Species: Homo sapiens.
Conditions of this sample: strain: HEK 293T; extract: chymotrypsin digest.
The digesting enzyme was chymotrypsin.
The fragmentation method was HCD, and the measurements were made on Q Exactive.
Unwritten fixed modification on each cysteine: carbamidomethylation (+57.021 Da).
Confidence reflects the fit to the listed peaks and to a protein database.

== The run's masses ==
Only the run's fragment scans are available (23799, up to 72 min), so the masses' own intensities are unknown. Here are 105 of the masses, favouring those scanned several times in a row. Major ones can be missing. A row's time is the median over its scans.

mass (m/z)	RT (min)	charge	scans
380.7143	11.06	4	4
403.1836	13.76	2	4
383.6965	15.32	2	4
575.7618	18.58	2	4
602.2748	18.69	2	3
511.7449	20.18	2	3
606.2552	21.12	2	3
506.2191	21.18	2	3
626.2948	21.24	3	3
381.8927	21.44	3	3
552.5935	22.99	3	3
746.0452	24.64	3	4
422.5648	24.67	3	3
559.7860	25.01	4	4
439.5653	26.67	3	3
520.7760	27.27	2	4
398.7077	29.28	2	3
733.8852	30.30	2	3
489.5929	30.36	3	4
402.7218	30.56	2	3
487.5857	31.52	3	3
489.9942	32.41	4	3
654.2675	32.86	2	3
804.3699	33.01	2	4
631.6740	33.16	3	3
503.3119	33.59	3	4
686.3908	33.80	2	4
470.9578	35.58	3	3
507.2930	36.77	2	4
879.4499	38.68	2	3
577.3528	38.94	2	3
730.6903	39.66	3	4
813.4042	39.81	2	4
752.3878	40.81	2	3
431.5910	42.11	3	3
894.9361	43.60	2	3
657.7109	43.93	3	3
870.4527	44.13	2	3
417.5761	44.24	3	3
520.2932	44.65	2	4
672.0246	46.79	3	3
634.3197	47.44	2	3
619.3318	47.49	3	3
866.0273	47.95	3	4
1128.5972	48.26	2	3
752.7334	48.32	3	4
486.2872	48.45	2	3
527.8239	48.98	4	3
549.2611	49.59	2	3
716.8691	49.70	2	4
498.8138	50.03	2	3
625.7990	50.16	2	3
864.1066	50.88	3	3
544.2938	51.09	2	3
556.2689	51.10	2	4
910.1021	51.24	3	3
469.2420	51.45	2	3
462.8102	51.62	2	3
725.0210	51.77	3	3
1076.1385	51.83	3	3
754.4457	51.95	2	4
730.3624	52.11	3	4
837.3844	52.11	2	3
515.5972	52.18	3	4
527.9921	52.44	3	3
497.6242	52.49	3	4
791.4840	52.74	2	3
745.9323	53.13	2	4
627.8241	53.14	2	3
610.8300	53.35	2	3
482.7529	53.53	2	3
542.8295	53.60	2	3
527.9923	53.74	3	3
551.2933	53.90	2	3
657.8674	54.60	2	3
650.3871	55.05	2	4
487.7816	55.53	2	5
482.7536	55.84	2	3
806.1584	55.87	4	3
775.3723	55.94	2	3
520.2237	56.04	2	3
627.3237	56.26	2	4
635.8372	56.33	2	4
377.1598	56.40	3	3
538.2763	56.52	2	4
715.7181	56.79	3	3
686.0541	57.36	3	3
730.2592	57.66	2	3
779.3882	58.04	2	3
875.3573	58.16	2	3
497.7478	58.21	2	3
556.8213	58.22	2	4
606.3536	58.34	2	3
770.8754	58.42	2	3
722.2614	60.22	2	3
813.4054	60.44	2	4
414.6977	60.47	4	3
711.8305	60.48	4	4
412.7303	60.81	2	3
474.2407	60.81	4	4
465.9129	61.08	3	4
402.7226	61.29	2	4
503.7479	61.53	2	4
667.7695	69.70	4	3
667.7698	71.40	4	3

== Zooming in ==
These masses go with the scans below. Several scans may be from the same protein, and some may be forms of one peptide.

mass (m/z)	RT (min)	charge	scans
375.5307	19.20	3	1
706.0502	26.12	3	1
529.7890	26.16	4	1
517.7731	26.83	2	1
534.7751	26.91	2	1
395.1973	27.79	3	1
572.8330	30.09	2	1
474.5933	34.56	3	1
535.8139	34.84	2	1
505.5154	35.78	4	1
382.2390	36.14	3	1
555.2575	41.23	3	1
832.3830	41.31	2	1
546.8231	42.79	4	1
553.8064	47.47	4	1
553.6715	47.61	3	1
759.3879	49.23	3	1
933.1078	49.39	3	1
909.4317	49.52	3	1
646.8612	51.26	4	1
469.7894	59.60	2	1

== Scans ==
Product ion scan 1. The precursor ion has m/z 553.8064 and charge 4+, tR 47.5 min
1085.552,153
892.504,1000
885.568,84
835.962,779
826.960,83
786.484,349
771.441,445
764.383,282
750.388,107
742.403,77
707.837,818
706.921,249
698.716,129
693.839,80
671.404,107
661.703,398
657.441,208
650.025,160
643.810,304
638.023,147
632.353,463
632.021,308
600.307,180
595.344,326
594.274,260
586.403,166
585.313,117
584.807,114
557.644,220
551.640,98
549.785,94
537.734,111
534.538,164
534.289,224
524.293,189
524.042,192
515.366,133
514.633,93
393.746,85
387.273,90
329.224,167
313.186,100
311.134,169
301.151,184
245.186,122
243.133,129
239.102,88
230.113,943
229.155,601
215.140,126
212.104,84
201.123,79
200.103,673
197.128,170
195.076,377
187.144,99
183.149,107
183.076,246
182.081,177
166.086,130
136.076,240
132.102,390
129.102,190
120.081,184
Best hit: TQAQLEEATRQAVEAAKVRL (99%)
Protein: Small ribosomal subunit protein mS22 (MRPS22, P82650)
Interpreted peaks:
892.504  y16++
230.113  b2
835.962  y15++
200.103  int(QA)
771.441  y14++
661.703  y18+++
132.102  y1
786.484  y7
595.344  y16+++
706.921  y13++
557.644  y15+++
657.441  y6
301.151  b3
329.224  y6++
586.403  y5
638.023  y17+++
515.366  y4
243.133  int(LE)
215.140  int(LE-CO)
671.404  y12++
313.186  int(AQL)
514.633  y14+++
387.273  y3
393.746  y7++
212.104  b2-H2O
826.960  y15-H2O++

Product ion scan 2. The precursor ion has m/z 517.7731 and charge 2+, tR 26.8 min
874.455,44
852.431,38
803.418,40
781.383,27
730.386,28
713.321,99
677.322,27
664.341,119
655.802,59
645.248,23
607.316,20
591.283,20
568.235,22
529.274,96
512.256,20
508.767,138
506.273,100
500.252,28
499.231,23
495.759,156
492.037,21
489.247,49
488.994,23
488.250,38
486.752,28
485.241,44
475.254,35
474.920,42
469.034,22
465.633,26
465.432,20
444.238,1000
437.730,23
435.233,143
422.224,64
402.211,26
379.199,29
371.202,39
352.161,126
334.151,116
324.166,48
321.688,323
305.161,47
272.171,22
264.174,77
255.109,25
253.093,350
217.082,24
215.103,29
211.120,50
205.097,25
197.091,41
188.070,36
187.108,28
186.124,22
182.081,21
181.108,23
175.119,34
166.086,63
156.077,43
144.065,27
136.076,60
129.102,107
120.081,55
Best hit: [+42.0106]-TARGTPSRF (99%)
Protein: Large ribosomal subunit protein mL43 (MRPL43, Q8N983)
Interpreted peaks:
435.233  b8++
508.767  prec-H2O++
664.341  y6
506.273  y4
529.274  b5
166.086  y1
120.081  imm F
489.247  y4-NH3
324.166  y6-NH3++
305.161  y2-NH3
874.455  y8-NH3
197.091  b2-H2O
803.418  y7-NH3
371.202  b3
852.431  b8-NH3
215.103  b2
187.108  a2
144.065  b1
402.211  y7-NH3++
437.730  y8-NH3++
607.316  y5

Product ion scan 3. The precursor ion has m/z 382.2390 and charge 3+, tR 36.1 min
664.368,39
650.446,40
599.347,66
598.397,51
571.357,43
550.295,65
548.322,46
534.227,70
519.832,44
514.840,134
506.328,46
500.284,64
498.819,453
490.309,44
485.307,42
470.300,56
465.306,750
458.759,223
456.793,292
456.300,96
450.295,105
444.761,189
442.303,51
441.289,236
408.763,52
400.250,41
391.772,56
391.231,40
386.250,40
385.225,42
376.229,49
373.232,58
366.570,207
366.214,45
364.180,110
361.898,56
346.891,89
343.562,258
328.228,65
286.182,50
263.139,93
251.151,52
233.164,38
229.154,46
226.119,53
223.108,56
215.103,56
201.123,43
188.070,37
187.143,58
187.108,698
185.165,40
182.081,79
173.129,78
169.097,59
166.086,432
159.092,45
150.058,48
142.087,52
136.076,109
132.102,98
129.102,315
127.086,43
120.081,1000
Best hit: DVIRIRKPF picked at isotope +1 (99%)
Protein: Large ribosomal subunit protein mL43 (MRPL43, Q8N983)
Interpreted peaks:
120.081  imm F
465.306  y7++
187.108  a2
166.086  y1
456.793  y7-NH3++
343.562  y8+++
441.289  b7++
514.840  y8++
263.139  y2
215.103  b2
408.763  y6++
376.229  prec-NH3+++
506.328  y8-NH3++
400.250  y6-NH3++
391.231  y3

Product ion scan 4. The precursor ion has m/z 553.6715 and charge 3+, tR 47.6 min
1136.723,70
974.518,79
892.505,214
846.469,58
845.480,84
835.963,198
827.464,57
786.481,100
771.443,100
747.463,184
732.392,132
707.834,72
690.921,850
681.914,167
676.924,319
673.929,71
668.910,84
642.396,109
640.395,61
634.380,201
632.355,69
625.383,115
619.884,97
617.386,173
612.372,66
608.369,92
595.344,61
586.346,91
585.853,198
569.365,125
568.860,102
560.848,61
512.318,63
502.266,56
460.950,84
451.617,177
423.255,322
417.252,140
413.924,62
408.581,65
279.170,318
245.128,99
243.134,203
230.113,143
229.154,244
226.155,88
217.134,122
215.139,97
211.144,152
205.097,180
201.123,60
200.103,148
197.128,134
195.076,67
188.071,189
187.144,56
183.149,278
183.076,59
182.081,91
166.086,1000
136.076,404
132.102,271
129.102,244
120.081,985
Best hit: FPKEGRKILTPIIF (90%)
Protein: Small ribosomal subunit protein mS22 (MRPS22, P82650)
Interpreted peaks:
166.086  y1
120.081  imm F
690.921  b12++
279.170  y2
634.380  b11++
585.853  b10++
747.463  b13++
681.914  b12-H2O++
217.134  a2
245.128  b2
502.266  b4

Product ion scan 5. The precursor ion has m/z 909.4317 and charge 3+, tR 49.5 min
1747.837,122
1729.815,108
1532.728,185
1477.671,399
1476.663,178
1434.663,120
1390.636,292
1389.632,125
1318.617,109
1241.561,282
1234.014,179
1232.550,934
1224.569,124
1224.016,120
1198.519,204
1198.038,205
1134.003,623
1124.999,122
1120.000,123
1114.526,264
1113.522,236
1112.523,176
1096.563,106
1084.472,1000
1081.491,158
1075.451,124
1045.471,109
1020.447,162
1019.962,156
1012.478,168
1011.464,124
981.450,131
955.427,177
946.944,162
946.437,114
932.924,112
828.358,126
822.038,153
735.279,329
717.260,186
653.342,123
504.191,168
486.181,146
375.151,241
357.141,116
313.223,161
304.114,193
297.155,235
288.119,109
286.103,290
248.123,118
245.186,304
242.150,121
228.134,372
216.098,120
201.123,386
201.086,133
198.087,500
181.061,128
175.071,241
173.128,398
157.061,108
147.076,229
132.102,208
Best hit: SSEAESGSPETKKPTFMDEEVQSIL (99%)
Protein: a variant or close relative of Small ribosomal subunit protein mS22 (MRPS22, P82650)
Interpreted peaks:
1084.472  b20++
1232.550  b23-H2O++
1134.003  b21++
198.087  int(QS-H2O)
173.128  int(SI-CO)
201.123  int(SI)
228.134  int(VQ)
735.279  b8
245.186  y2
286.103  b3-H2O
1241.561  b23++
175.071  b2
375.151  b4
147.076  a2
132.102  y1
1198.038  b22++
304.114  b3
955.427  b18++
504.191  b5
486.181  b5-H2O
201.086  int(EA)
1124.999  b21-H2O++
216.098  int(QS)
357.141  b4-H2O
1318.617  b13
288.119  int(SEA)
157.061  b2-H2O

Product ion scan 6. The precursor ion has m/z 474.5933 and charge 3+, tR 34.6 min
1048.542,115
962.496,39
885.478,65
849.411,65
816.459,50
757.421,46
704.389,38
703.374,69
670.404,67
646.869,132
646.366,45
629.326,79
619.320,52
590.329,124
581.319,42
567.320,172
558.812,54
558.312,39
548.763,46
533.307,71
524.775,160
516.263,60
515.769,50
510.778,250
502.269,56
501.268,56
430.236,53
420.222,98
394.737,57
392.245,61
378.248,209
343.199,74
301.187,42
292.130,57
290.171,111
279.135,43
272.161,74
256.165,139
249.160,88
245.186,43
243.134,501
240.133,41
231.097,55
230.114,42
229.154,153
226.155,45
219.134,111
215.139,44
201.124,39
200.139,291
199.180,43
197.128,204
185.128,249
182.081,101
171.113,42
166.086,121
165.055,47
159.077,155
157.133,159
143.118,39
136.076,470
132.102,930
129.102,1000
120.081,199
Best hit: AKTEAQKGAYIEL (99%)
Protein: Small ribosomal subunit protein mS22 (MRPS22, P82650)
Interpreted peaks:
132.102  y1
243.134  y2-H2O
136.076  imm Y
200.139  b2
524.775  b10++
1048.542  b10
420.222  int(KGAY)
629.326  b6
885.478  b9
516.263  b10-NH3++
292.130  int(GAY)
501.268  b5
515.769  b10-H2O++
757.421  b7
301.187  b3
581.319  b11++

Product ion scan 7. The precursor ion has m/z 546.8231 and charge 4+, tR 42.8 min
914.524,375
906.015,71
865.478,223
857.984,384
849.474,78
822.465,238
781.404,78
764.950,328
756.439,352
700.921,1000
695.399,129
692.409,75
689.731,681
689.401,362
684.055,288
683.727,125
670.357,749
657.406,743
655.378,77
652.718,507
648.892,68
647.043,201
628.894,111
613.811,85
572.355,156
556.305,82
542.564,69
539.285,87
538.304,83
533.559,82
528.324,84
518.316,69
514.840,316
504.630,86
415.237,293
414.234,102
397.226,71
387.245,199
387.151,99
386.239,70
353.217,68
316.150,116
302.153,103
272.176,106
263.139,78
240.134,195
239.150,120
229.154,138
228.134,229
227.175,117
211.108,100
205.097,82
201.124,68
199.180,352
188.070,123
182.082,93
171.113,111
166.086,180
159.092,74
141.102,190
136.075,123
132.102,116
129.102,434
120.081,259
Best hit: VQKLADQSGLDVIRIRKPF picked at isotope +1 (99%)
Protein: Large ribosomal subunit protein mL43 (MRPL43, Q8N983)
Interpreted peaks:
700.921  y12++
657.406  y11++
652.718  y17+++
857.984  y15++
914.524  y16++
756.439  y13-NH3++
764.950  y13++
514.840  y8++
120.081  imm F
822.465  y14++
228.134  b2
166.086  y1
572.355  y9++
695.399  y18+++
628.894  y10++
171.113  int(GL)
211.108  b2-NH3
263.139  y2
849.474  y15-NH3++
655.378  b6
692.409  y12-NH3++
906.015  y16-NH3++
648.892  y11-NH3++

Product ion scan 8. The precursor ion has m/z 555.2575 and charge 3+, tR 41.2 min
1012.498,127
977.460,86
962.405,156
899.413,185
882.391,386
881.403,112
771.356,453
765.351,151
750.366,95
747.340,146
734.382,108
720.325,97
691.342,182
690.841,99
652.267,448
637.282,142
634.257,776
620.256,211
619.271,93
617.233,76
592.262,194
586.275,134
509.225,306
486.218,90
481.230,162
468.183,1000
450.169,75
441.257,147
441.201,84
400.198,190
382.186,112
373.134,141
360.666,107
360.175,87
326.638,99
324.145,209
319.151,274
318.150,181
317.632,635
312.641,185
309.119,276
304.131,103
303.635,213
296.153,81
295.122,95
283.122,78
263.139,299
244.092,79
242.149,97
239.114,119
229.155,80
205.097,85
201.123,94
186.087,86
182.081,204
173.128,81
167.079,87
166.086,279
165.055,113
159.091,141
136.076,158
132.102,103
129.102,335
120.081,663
Best hit: HTDNPSIQGQWHPF (99%)
Protein: Large ribosomal subunit protein mL43 (MRPL43, Q8N983)
Interpreted peaks:
468.183  b4
634.257  b6-H2O
120.081  imm F
317.632  b6-H2O++
771.356  y6
652.267  b6
882.391  y7-NH3
509.225  int(GQWH)
263.139  y2
166.086  y1
324.145  int(WH)
400.198  y3
899.413  y7
765.351  b7
747.340  b7-H2O
159.091  imm W
586.275  y4
1012.498  y8
239.114  b2
382.186  y3-H2O
326.638  b6++
242.149  int(IQ)
201.123  int(SI)
186.087  int(QG)
173.128  int(SI-CO)
283.122  b5++
450.169  b4-H2O

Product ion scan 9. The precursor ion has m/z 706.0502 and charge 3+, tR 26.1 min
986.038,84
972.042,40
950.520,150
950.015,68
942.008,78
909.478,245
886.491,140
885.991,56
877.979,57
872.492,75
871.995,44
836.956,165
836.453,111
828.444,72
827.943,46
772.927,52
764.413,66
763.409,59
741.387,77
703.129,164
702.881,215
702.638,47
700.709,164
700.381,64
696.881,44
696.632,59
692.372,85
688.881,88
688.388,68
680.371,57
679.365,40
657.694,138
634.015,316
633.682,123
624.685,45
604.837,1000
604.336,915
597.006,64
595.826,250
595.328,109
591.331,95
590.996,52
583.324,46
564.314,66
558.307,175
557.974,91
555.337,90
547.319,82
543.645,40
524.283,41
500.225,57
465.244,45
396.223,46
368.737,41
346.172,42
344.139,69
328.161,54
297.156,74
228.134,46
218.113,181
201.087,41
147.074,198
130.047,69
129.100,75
Best hit: RGLRPREVQDPAPAQVQAQ (90%)
Protein: a variant or close relative of Large ribosomal subunit protein mL43 (MRPL43, Q8N983)
Interpreted peaks:
604.837  b10++ 13C
604.336  b10++
595.826  b10-NH3++
909.478  y9
147.074  y1
218.113  y2
836.956  b15++ 13C
950.520  b17++ 13C
836.453  b15++
595.328  b10-H2O++
741.387  y7
297.156  int(PAQ)
828.444  b15-NH3++ 13C
130.047  y1-NH3
950.015  b17++
688.388  b12++
564.314  int(PAPAQV)
700.381  prec-NH3+++
885.991  b16++
328.161  y3-H2O
827.943  b15-NH3++
396.223  int(PAQV)
465.244  int(PAPAQ)
346.172  y3
368.737  b6++
201.087  y2-NH3
524.283  int(PAQVQ)

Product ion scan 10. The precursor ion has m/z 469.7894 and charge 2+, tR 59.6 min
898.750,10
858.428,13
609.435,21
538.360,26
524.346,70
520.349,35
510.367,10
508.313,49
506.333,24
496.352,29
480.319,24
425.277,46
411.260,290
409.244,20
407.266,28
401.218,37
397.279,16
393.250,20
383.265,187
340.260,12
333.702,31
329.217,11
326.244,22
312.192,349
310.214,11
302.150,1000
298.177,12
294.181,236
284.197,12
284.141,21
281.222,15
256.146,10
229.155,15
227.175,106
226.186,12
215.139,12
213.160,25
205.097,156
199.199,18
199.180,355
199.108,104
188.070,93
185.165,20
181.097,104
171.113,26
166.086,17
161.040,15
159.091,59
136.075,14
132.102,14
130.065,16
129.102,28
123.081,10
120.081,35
Best hit: ILPTLVPW (90%)
Protein: Stearoyl-CoA desaturase (SCD, O00767)
Interpreted peaks:
302.150  y2
199.180  a2
312.192  int(LPT)
411.260  int(PTLV)
294.181  int(LPT-H2O)
205.097  y1
227.175  b2
181.097  int(PT-H2O)
199.108  int(PT)
159.091  imm W
508.313  int(PTLVP)
425.277  b4
401.218  y3
520.349  b5-H2O
407.266  b4-H2O
171.113  int(PT-CO)
538.360  b5
213.160  int(LV)
284.141  y2-H2O
185.165  int(LV-CO)
397.279  a4
215.139  int(TL)
310.214  int(LVP)
510.367  a5

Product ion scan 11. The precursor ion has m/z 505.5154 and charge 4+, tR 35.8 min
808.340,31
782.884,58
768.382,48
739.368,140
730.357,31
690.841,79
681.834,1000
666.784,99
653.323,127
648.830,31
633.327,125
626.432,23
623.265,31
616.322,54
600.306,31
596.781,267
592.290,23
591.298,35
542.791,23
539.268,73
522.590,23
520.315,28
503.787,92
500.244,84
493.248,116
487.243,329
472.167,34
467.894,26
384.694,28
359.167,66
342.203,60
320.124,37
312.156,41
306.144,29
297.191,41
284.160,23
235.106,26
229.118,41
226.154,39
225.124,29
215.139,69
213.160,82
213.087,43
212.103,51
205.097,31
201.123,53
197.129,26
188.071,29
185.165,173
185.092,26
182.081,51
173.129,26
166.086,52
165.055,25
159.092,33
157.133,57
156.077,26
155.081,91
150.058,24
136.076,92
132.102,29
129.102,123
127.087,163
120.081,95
Best hit: LVELSPDGSDSRDKPKLY (99%)
Protein: Isoform 1 of Afadin (AFDN, P55196-2) (or a close relative)
Interpreted peaks:
681.834  y12-H2O++
185.165  a2
739.368  y13++
633.327  y11++
493.248  y13+++
503.787  y8++
136.076  imm Y
213.160  b2
690.841  y12++
359.167  int(DSR)
342.203  b3
782.884  y14++
201.123  int(LS)
182.081  y1
213.087  int(PD)
229.118  int(VE)
226.154  int(KP)
472.167  int(PDGSD)
730.357  y13-H2O++
520.315  y4
173.129  int(LS-CO)
185.092  int(SP)

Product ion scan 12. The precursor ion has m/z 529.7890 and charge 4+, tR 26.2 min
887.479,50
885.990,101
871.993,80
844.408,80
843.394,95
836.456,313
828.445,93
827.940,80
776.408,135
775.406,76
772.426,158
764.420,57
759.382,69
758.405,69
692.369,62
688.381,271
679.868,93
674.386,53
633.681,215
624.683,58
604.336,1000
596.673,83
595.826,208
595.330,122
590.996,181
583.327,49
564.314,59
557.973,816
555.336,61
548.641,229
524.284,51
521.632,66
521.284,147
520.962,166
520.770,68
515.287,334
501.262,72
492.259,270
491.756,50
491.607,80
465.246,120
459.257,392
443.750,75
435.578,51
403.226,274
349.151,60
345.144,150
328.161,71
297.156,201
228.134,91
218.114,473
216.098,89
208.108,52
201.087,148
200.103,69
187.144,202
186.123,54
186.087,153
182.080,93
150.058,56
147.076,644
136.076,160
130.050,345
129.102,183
Same neutral mass as scan 9, at another charge and at about the same time. Shared peaks include that scan's b10++, b12++, b15++, b16++, y1 and y2.
Best hit: RGLRPREVQDPAPAQVQAQ (99%)
Protein: a variant or close relative of Large ribosomal subunit protein mL43 (MRPL43, Q8N983)
Interpreted peaks:
604.336  b10++
557.973  b15+++
147.076  y1
218.114  y2
459.257  b12+++
130.050  y1-NH3
515.287  b14+++
836.456  b15++
403.226  b10+++
688.381  b12++
633.681  b17+++
595.826  b10-NH3++
297.156  int(PAQ)
590.996  b16+++
772.426  b14++
201.087  y2-NH3
595.330  b10-H2O++
465.246  int(PAPAQ)
885.990  b16++
679.868  b12-NH3++
828.445  b15-NH3++ 13C
228.134  int(VQ)
827.940  b15-NH3++
491.607  b13+++
328.161  y3-H2O
200.103  y2-H2O
564.314  int(PAPAQV)
524.284  int(PAQVQ)
435.578  b11+++

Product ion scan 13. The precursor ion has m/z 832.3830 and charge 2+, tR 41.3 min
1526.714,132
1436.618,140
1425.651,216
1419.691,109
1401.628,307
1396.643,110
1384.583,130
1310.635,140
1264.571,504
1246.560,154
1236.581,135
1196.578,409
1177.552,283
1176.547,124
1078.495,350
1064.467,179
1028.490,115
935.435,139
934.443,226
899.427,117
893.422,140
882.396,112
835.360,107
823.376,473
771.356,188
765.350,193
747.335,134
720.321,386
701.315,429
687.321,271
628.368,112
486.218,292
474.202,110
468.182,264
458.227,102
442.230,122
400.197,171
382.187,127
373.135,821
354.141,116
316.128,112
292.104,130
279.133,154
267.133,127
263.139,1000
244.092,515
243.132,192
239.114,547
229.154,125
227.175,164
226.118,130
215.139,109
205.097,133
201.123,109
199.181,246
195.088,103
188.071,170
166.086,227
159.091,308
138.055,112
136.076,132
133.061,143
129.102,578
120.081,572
Same neutral mass as scan 8, in a different charge state and at about the same time. Shared peaks include scan 8's b2, b4, b7, y1, y2, y3, y6 and y7.
Best hit: HTDNPSIQGQWHPF (99%)
Protein: Large ribosomal subunit protein mL43 (MRPL43, Q8N983)
Interpreted peaks:
263.139  y2
120.081  imm F
239.114  b2
1264.571  b11
823.376  prec-H2O++
701.315  b12++
1196.578  y10
1078.495  b10
159.091  imm W
1401.628  b12
468.182  b4
166.086  y1
1425.651  y12
765.350  b7
771.356  y6
400.197  y3
1246.560  b11-H2O
893.422  b8
1310.635  y11
1236.581  a11
747.335  b7-H2O
1526.714  y13
382.187  y3-H2O
899.427  y7
354.141  b3
882.396  y7-NH3
201.123  int(SI)

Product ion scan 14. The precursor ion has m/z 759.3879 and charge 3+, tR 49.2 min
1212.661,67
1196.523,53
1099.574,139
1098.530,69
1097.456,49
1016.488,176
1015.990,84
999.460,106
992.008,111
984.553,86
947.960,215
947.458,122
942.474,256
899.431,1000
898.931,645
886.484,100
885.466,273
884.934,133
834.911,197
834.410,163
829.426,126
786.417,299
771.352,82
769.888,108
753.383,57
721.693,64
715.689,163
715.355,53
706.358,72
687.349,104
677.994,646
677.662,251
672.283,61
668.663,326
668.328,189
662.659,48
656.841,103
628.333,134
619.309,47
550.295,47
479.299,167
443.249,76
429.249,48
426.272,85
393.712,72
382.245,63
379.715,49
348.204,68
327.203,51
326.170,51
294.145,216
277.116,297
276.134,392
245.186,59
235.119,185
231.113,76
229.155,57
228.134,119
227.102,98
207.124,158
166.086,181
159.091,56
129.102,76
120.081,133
Best hit: TPKVTCVVVDISKDDPEVQF (99%)
Interpreted peaks:
276.134  y2-H2O
786.417  b7
277.116  y2-NH3
942.474  b17++
294.145  y2
166.086  y1
1099.574  b10
120.081  imm F
829.426  b15++
992.008  b18++
687.349  b6
984.553  b9
426.272  b4
443.249  b8++
393.712  b7++
1212.661  b11
753.383  prec-H2O+++
326.170  int(PEV)
327.203  b3
550.295  b10++
619.309  y5

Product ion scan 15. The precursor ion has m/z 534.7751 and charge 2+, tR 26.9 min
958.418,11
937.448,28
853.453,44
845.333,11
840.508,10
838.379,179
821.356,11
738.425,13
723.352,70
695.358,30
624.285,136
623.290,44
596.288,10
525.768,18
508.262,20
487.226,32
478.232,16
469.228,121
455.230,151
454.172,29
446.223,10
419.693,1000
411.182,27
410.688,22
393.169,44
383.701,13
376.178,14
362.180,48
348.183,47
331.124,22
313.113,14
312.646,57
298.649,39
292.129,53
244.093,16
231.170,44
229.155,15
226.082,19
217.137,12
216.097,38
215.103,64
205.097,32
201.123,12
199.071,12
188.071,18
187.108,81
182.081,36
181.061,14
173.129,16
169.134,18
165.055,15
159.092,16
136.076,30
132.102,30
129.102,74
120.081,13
Best hit: SQDRHVDVL (99%)
Protein: Small ribosomal subunit protein mS22 (MRPS22, P82650)
Interpreted peaks:
419.693  b7++
838.379  b7
624.285  b5
469.228  b8++
187.108  int(VD-CO)
723.352  b6
215.103  int(VD)
312.646  b5++
362.180  b6++
231.170  y2
853.453  y7
216.097  b2
487.226  b4
132.102  y1
695.358  a6
937.448  b8
411.182  b7-NH3++
410.688  b7-H2O++
331.124  b3
508.262  int(DRHV)
525.768  prec-H2O++
244.093  int(QD)
313.113  b3-H2O
738.425  y6
199.071  b2-NH3
821.356  b7-NH3
596.288  a5

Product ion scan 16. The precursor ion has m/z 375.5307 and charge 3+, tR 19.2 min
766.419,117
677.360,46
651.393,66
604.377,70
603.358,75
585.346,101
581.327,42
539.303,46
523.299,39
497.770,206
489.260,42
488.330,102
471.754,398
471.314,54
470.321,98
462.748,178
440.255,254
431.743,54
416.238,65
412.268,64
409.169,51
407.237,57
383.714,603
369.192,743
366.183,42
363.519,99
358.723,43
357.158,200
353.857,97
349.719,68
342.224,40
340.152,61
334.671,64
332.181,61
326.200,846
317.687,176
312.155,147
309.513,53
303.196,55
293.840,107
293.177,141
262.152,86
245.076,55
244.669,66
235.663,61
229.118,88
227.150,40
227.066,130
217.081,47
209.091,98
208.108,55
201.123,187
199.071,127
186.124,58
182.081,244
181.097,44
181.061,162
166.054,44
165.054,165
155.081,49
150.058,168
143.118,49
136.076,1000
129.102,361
Best hit: EDIDKRGKY picked at isotope +1 (99%)
Protein: Small ribosomal subunit protein mS22 (MRPS22, P82650)
Interpreted peaks:
136.076  imm Y
326.200  y5++
369.192  prec-H2O+++
383.714  y6++
471.754  b8++
440.255  y7++
182.081  y1
497.770  y8++
201.123  int(DI-CO)
462.748  b8-H2O++
317.687  y5-NH3++
227.066  b2-H2O
766.419  y6
293.840  y7+++
470.321  int(KRGK)
229.118  int(DI)
262.152  y4++
651.393  y5
340.152  b3-H2O
332.181  y8+++
186.124  int(GK)
245.076  b2
431.743  y7-NH3++
217.081  a2
489.260  y8-NH3++
342.224  int(KRG)
523.299  y4

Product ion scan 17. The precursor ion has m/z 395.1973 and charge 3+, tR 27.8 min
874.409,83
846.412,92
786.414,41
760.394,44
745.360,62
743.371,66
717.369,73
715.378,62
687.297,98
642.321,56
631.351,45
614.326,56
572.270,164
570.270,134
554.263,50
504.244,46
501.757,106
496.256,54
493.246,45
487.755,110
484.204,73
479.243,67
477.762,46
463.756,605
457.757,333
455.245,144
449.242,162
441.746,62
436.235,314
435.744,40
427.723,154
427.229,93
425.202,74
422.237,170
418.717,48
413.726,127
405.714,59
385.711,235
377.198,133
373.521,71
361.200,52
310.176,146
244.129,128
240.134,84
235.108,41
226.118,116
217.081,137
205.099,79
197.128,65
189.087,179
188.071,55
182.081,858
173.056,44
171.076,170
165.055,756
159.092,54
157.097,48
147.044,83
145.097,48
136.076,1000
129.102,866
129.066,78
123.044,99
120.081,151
Best hit: KEENLRTMY (99%)
Protein: Small ribosomal subunit protein mS22 (MRPS22, P82650)
Interpreted peaks:
136.076  imm Y
182.081  y1
436.235  b7++
385.711  b6++
427.723  b7-NH3++
570.270  y4
377.198  b6-NH3++
501.757  b8++
427.229  b7-H2O++
240.134  b2-H2O
484.204  b4-NH3
493.246  b8-NH3++

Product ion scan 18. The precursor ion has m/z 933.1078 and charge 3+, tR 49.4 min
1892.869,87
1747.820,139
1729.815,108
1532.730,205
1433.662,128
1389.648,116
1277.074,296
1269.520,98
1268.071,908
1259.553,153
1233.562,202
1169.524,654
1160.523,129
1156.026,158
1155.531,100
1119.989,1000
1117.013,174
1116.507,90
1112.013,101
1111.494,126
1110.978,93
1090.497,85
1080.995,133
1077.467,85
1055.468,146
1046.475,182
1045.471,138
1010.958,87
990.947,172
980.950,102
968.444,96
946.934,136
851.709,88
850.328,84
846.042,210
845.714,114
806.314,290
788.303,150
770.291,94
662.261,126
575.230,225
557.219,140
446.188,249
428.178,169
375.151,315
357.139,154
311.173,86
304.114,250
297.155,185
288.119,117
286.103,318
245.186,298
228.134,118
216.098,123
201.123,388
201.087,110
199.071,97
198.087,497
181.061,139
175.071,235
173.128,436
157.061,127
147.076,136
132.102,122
Best hit: SSEAAESGSPETKKPTFMDEEVQSIL (99%)
Protein: Small ribosomal subunit protein mS22 (MRPS22, P82650)
Interpreted peaks:
1119.989  b21++
1268.071  b24-H2O++
1169.524  b22++
198.087  int(QS-H2O)
173.128  int(SI-CO)
201.123  int(SI)
286.103  b3-H2O
375.151  b4
245.186  y2
1277.074  b24++
806.314  b9
304.114  b3
446.188  b5
175.071  b2
575.230  b6
1233.562  b23++
1046.475  y9-NH3
990.947  b19++
428.178  b5-H2O
357.139  b4-H2O
788.303  b9-H2O
1055.468  b20++
557.219  b6-H2O
147.076  a2
1160.523  b22-H2O++
157.061  b2-H2O
662.261  b7
216.098  int(QS)
132.102  y1
228.134  int(VQ)
288.119  int(SEA)
1389.648  b14
201.087  int(EA)
1110.978  b21-H2O++

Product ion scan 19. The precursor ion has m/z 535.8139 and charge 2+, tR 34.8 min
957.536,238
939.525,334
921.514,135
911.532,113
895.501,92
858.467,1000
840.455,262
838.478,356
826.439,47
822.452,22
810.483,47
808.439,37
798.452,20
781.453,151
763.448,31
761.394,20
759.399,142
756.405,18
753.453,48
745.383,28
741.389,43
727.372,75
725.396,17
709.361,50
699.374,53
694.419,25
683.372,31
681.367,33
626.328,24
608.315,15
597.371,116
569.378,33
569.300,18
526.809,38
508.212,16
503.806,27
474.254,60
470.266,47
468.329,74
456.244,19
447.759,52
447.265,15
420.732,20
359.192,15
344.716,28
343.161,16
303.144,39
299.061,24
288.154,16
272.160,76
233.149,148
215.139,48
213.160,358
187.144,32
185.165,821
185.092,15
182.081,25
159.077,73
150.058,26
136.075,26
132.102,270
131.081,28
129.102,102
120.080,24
Best hit: IVVREPSGTL (99%)
Protein: Small ribosomal subunit protein mS22 (MRPS22, P82650)
Interpreted peaks:
858.467  y8
185.165  a2
213.160  b2
838.478  b8
939.525  b9
132.102  y1
840.455  y8-H2O
957.536  y9
781.453  b7
233.149  y2
759.399  y7
921.514  b9-H2O
597.371  b5
911.532  a9
272.160  y3-H2O
468.329  b4
159.077  int(GT)
474.254  y5
215.139  y2-H2O
810.483  a8
470.266  b9++
741.389  y7-H2O
526.809  prec-H2O++
569.378  a5
763.448  b7-H2O
131.081  int(GT-CO)
694.419  b6
420.732  y8-H2O++
456.244  y5-H2O
343.161  int(PSGT)
359.192  y4-H2O
185.092  int(PS)

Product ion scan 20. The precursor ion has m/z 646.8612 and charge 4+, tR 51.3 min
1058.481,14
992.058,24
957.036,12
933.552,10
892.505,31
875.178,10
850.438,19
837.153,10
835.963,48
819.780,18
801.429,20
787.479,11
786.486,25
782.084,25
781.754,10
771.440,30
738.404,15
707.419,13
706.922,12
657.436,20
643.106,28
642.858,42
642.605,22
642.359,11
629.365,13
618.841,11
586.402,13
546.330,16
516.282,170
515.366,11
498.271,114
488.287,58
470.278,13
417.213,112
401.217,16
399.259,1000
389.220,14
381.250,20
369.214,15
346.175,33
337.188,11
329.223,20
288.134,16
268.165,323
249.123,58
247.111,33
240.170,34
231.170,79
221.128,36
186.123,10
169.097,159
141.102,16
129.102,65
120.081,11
Against scan 1, this peptide measures about 372.22 Da heavier. Recurring here: that scan's y5, y6, y6++, y7, y13++, y14++, y15++ and y16++.
Best hit: KLMTQAQLEEATRQAVEAAKVRL (90%)
Protein: Small ribosomal subunit protein mS22 (MRPS22, P82650)
Interpreted peaks:
835.963  y15++
642.858  prec-NH3++++ 13C
892.505  y16++
771.440  y14++
643.106  prec-NH3++++ 13C2
786.486  y7
782.084  y21+++ 13C
992.058  y18++
642.605  prec-NH3++++
801.429  b7
329.223  y6++
657.436  y6
850.438  b15++
401.217  b7++
707.419  y13++ 13C
470.278  y9-NH3++
586.402  y5
706.922  y13++
642.359  prec-H2O++++
337.188  b6++
515.366  y4
781.754  y21+++

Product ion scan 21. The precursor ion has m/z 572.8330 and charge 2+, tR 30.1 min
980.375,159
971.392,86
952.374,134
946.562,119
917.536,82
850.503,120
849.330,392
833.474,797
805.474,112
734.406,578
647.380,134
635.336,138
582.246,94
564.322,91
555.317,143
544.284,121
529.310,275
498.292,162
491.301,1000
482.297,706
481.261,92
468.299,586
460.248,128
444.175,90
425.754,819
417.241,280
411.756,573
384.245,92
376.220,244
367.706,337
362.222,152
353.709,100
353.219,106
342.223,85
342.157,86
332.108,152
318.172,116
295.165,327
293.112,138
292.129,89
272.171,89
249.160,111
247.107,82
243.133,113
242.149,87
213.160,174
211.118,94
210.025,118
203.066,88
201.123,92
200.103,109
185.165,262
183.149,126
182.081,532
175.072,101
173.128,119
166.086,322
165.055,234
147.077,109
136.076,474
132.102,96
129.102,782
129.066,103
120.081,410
Best hit: ARRNPGVVIY (95%)
Protein: Large ribosomal subunit protein mL43 (MRPL43, Q8N983)
Interpreted peaks:
425.754  b8++
833.474  b8-NH3
482.297  b9++
734.406  b7-NH3
182.081  y1
136.076  imm Y
367.706  b7-NH3++
295.165  y2
417.241  b8-NH3++
185.165  int(VI-CO)
376.220  b7++
213.160  int(VI)
498.292  b4
635.336  b6-NH3
647.380  y6
850.503  b8
946.562  b9-NH3
318.172  b6-NH3++
353.219  int(PGVV)
211.118  b2-NH3
481.261  b4-NH3
384.245  b3
564.322  prec-NH3++

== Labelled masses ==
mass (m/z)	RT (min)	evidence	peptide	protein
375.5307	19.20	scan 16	EDIDKRGKY picked at isotope +1	MRPS22
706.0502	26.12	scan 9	RGLRPREVQDPAPAQVQAQ	a variant or close relative of MRPL43
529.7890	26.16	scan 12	RGLRPREVQDPAPAQVQAQ	a variant or close relative of MRPL43
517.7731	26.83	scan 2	[+42.0106]-TARGTPSRF	MRPL43
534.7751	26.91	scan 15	SQDRHVDVL	MRPS22
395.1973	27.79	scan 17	KEENLRTMY	MRPS22
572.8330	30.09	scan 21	ARRNPGVVIY	MRPL43
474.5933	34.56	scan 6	AKTEAQKGAYIEL	MRPS22
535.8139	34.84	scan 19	IVVREPSGTL	MRPS22
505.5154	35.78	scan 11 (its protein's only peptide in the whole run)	LVELSPDGSDSRDKPKLY	AFDN (or a close relative) (rests on one peptide)
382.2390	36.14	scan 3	DVIRIRKPF picked at isotope +1	MRPL43
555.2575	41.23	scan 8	HTDNPSIQGQWHPF	MRPL43
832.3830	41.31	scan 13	HTDNPSIQGQWHPF	MRPL43
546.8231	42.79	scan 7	VQKLADQSGLDVIRIRKPF picked at isotope +1	MRPL43
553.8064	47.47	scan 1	TQAQLEEATRQAVEAAKVRL	MRPS22
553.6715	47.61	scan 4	FPKEGRKILTPIIF	MRPS22
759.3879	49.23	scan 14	TPKVTCVVVDISKDDPEVQF	-
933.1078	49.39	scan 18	SSEAAESGSPETKKPTFMDEEVQSIL	MRPS22
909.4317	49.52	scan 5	SSEAESGSPETKKPTFMDEEVQSIL	a variant or close relative of MRPS22
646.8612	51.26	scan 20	KLMTQAQLEEATRQAVEAAKVRL	MRPS22
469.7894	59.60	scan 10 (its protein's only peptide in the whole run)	ILPTLVPW	SCD (rests on one peptide)

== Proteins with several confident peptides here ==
- Scans 1, 4, 5, 6, 15, 16, 17, 18, 19 and 20: 10 peptides of Small ribosomal subunit protein mS22 (MRPS22, P82650) or of its close relatives.
- Scans 2, 3, 7, 8, 9, 12, 13 and 21: 6 peptides of Large ribosomal subunit protein mL43 (MRPL43, Q8N983) or of its close relatives.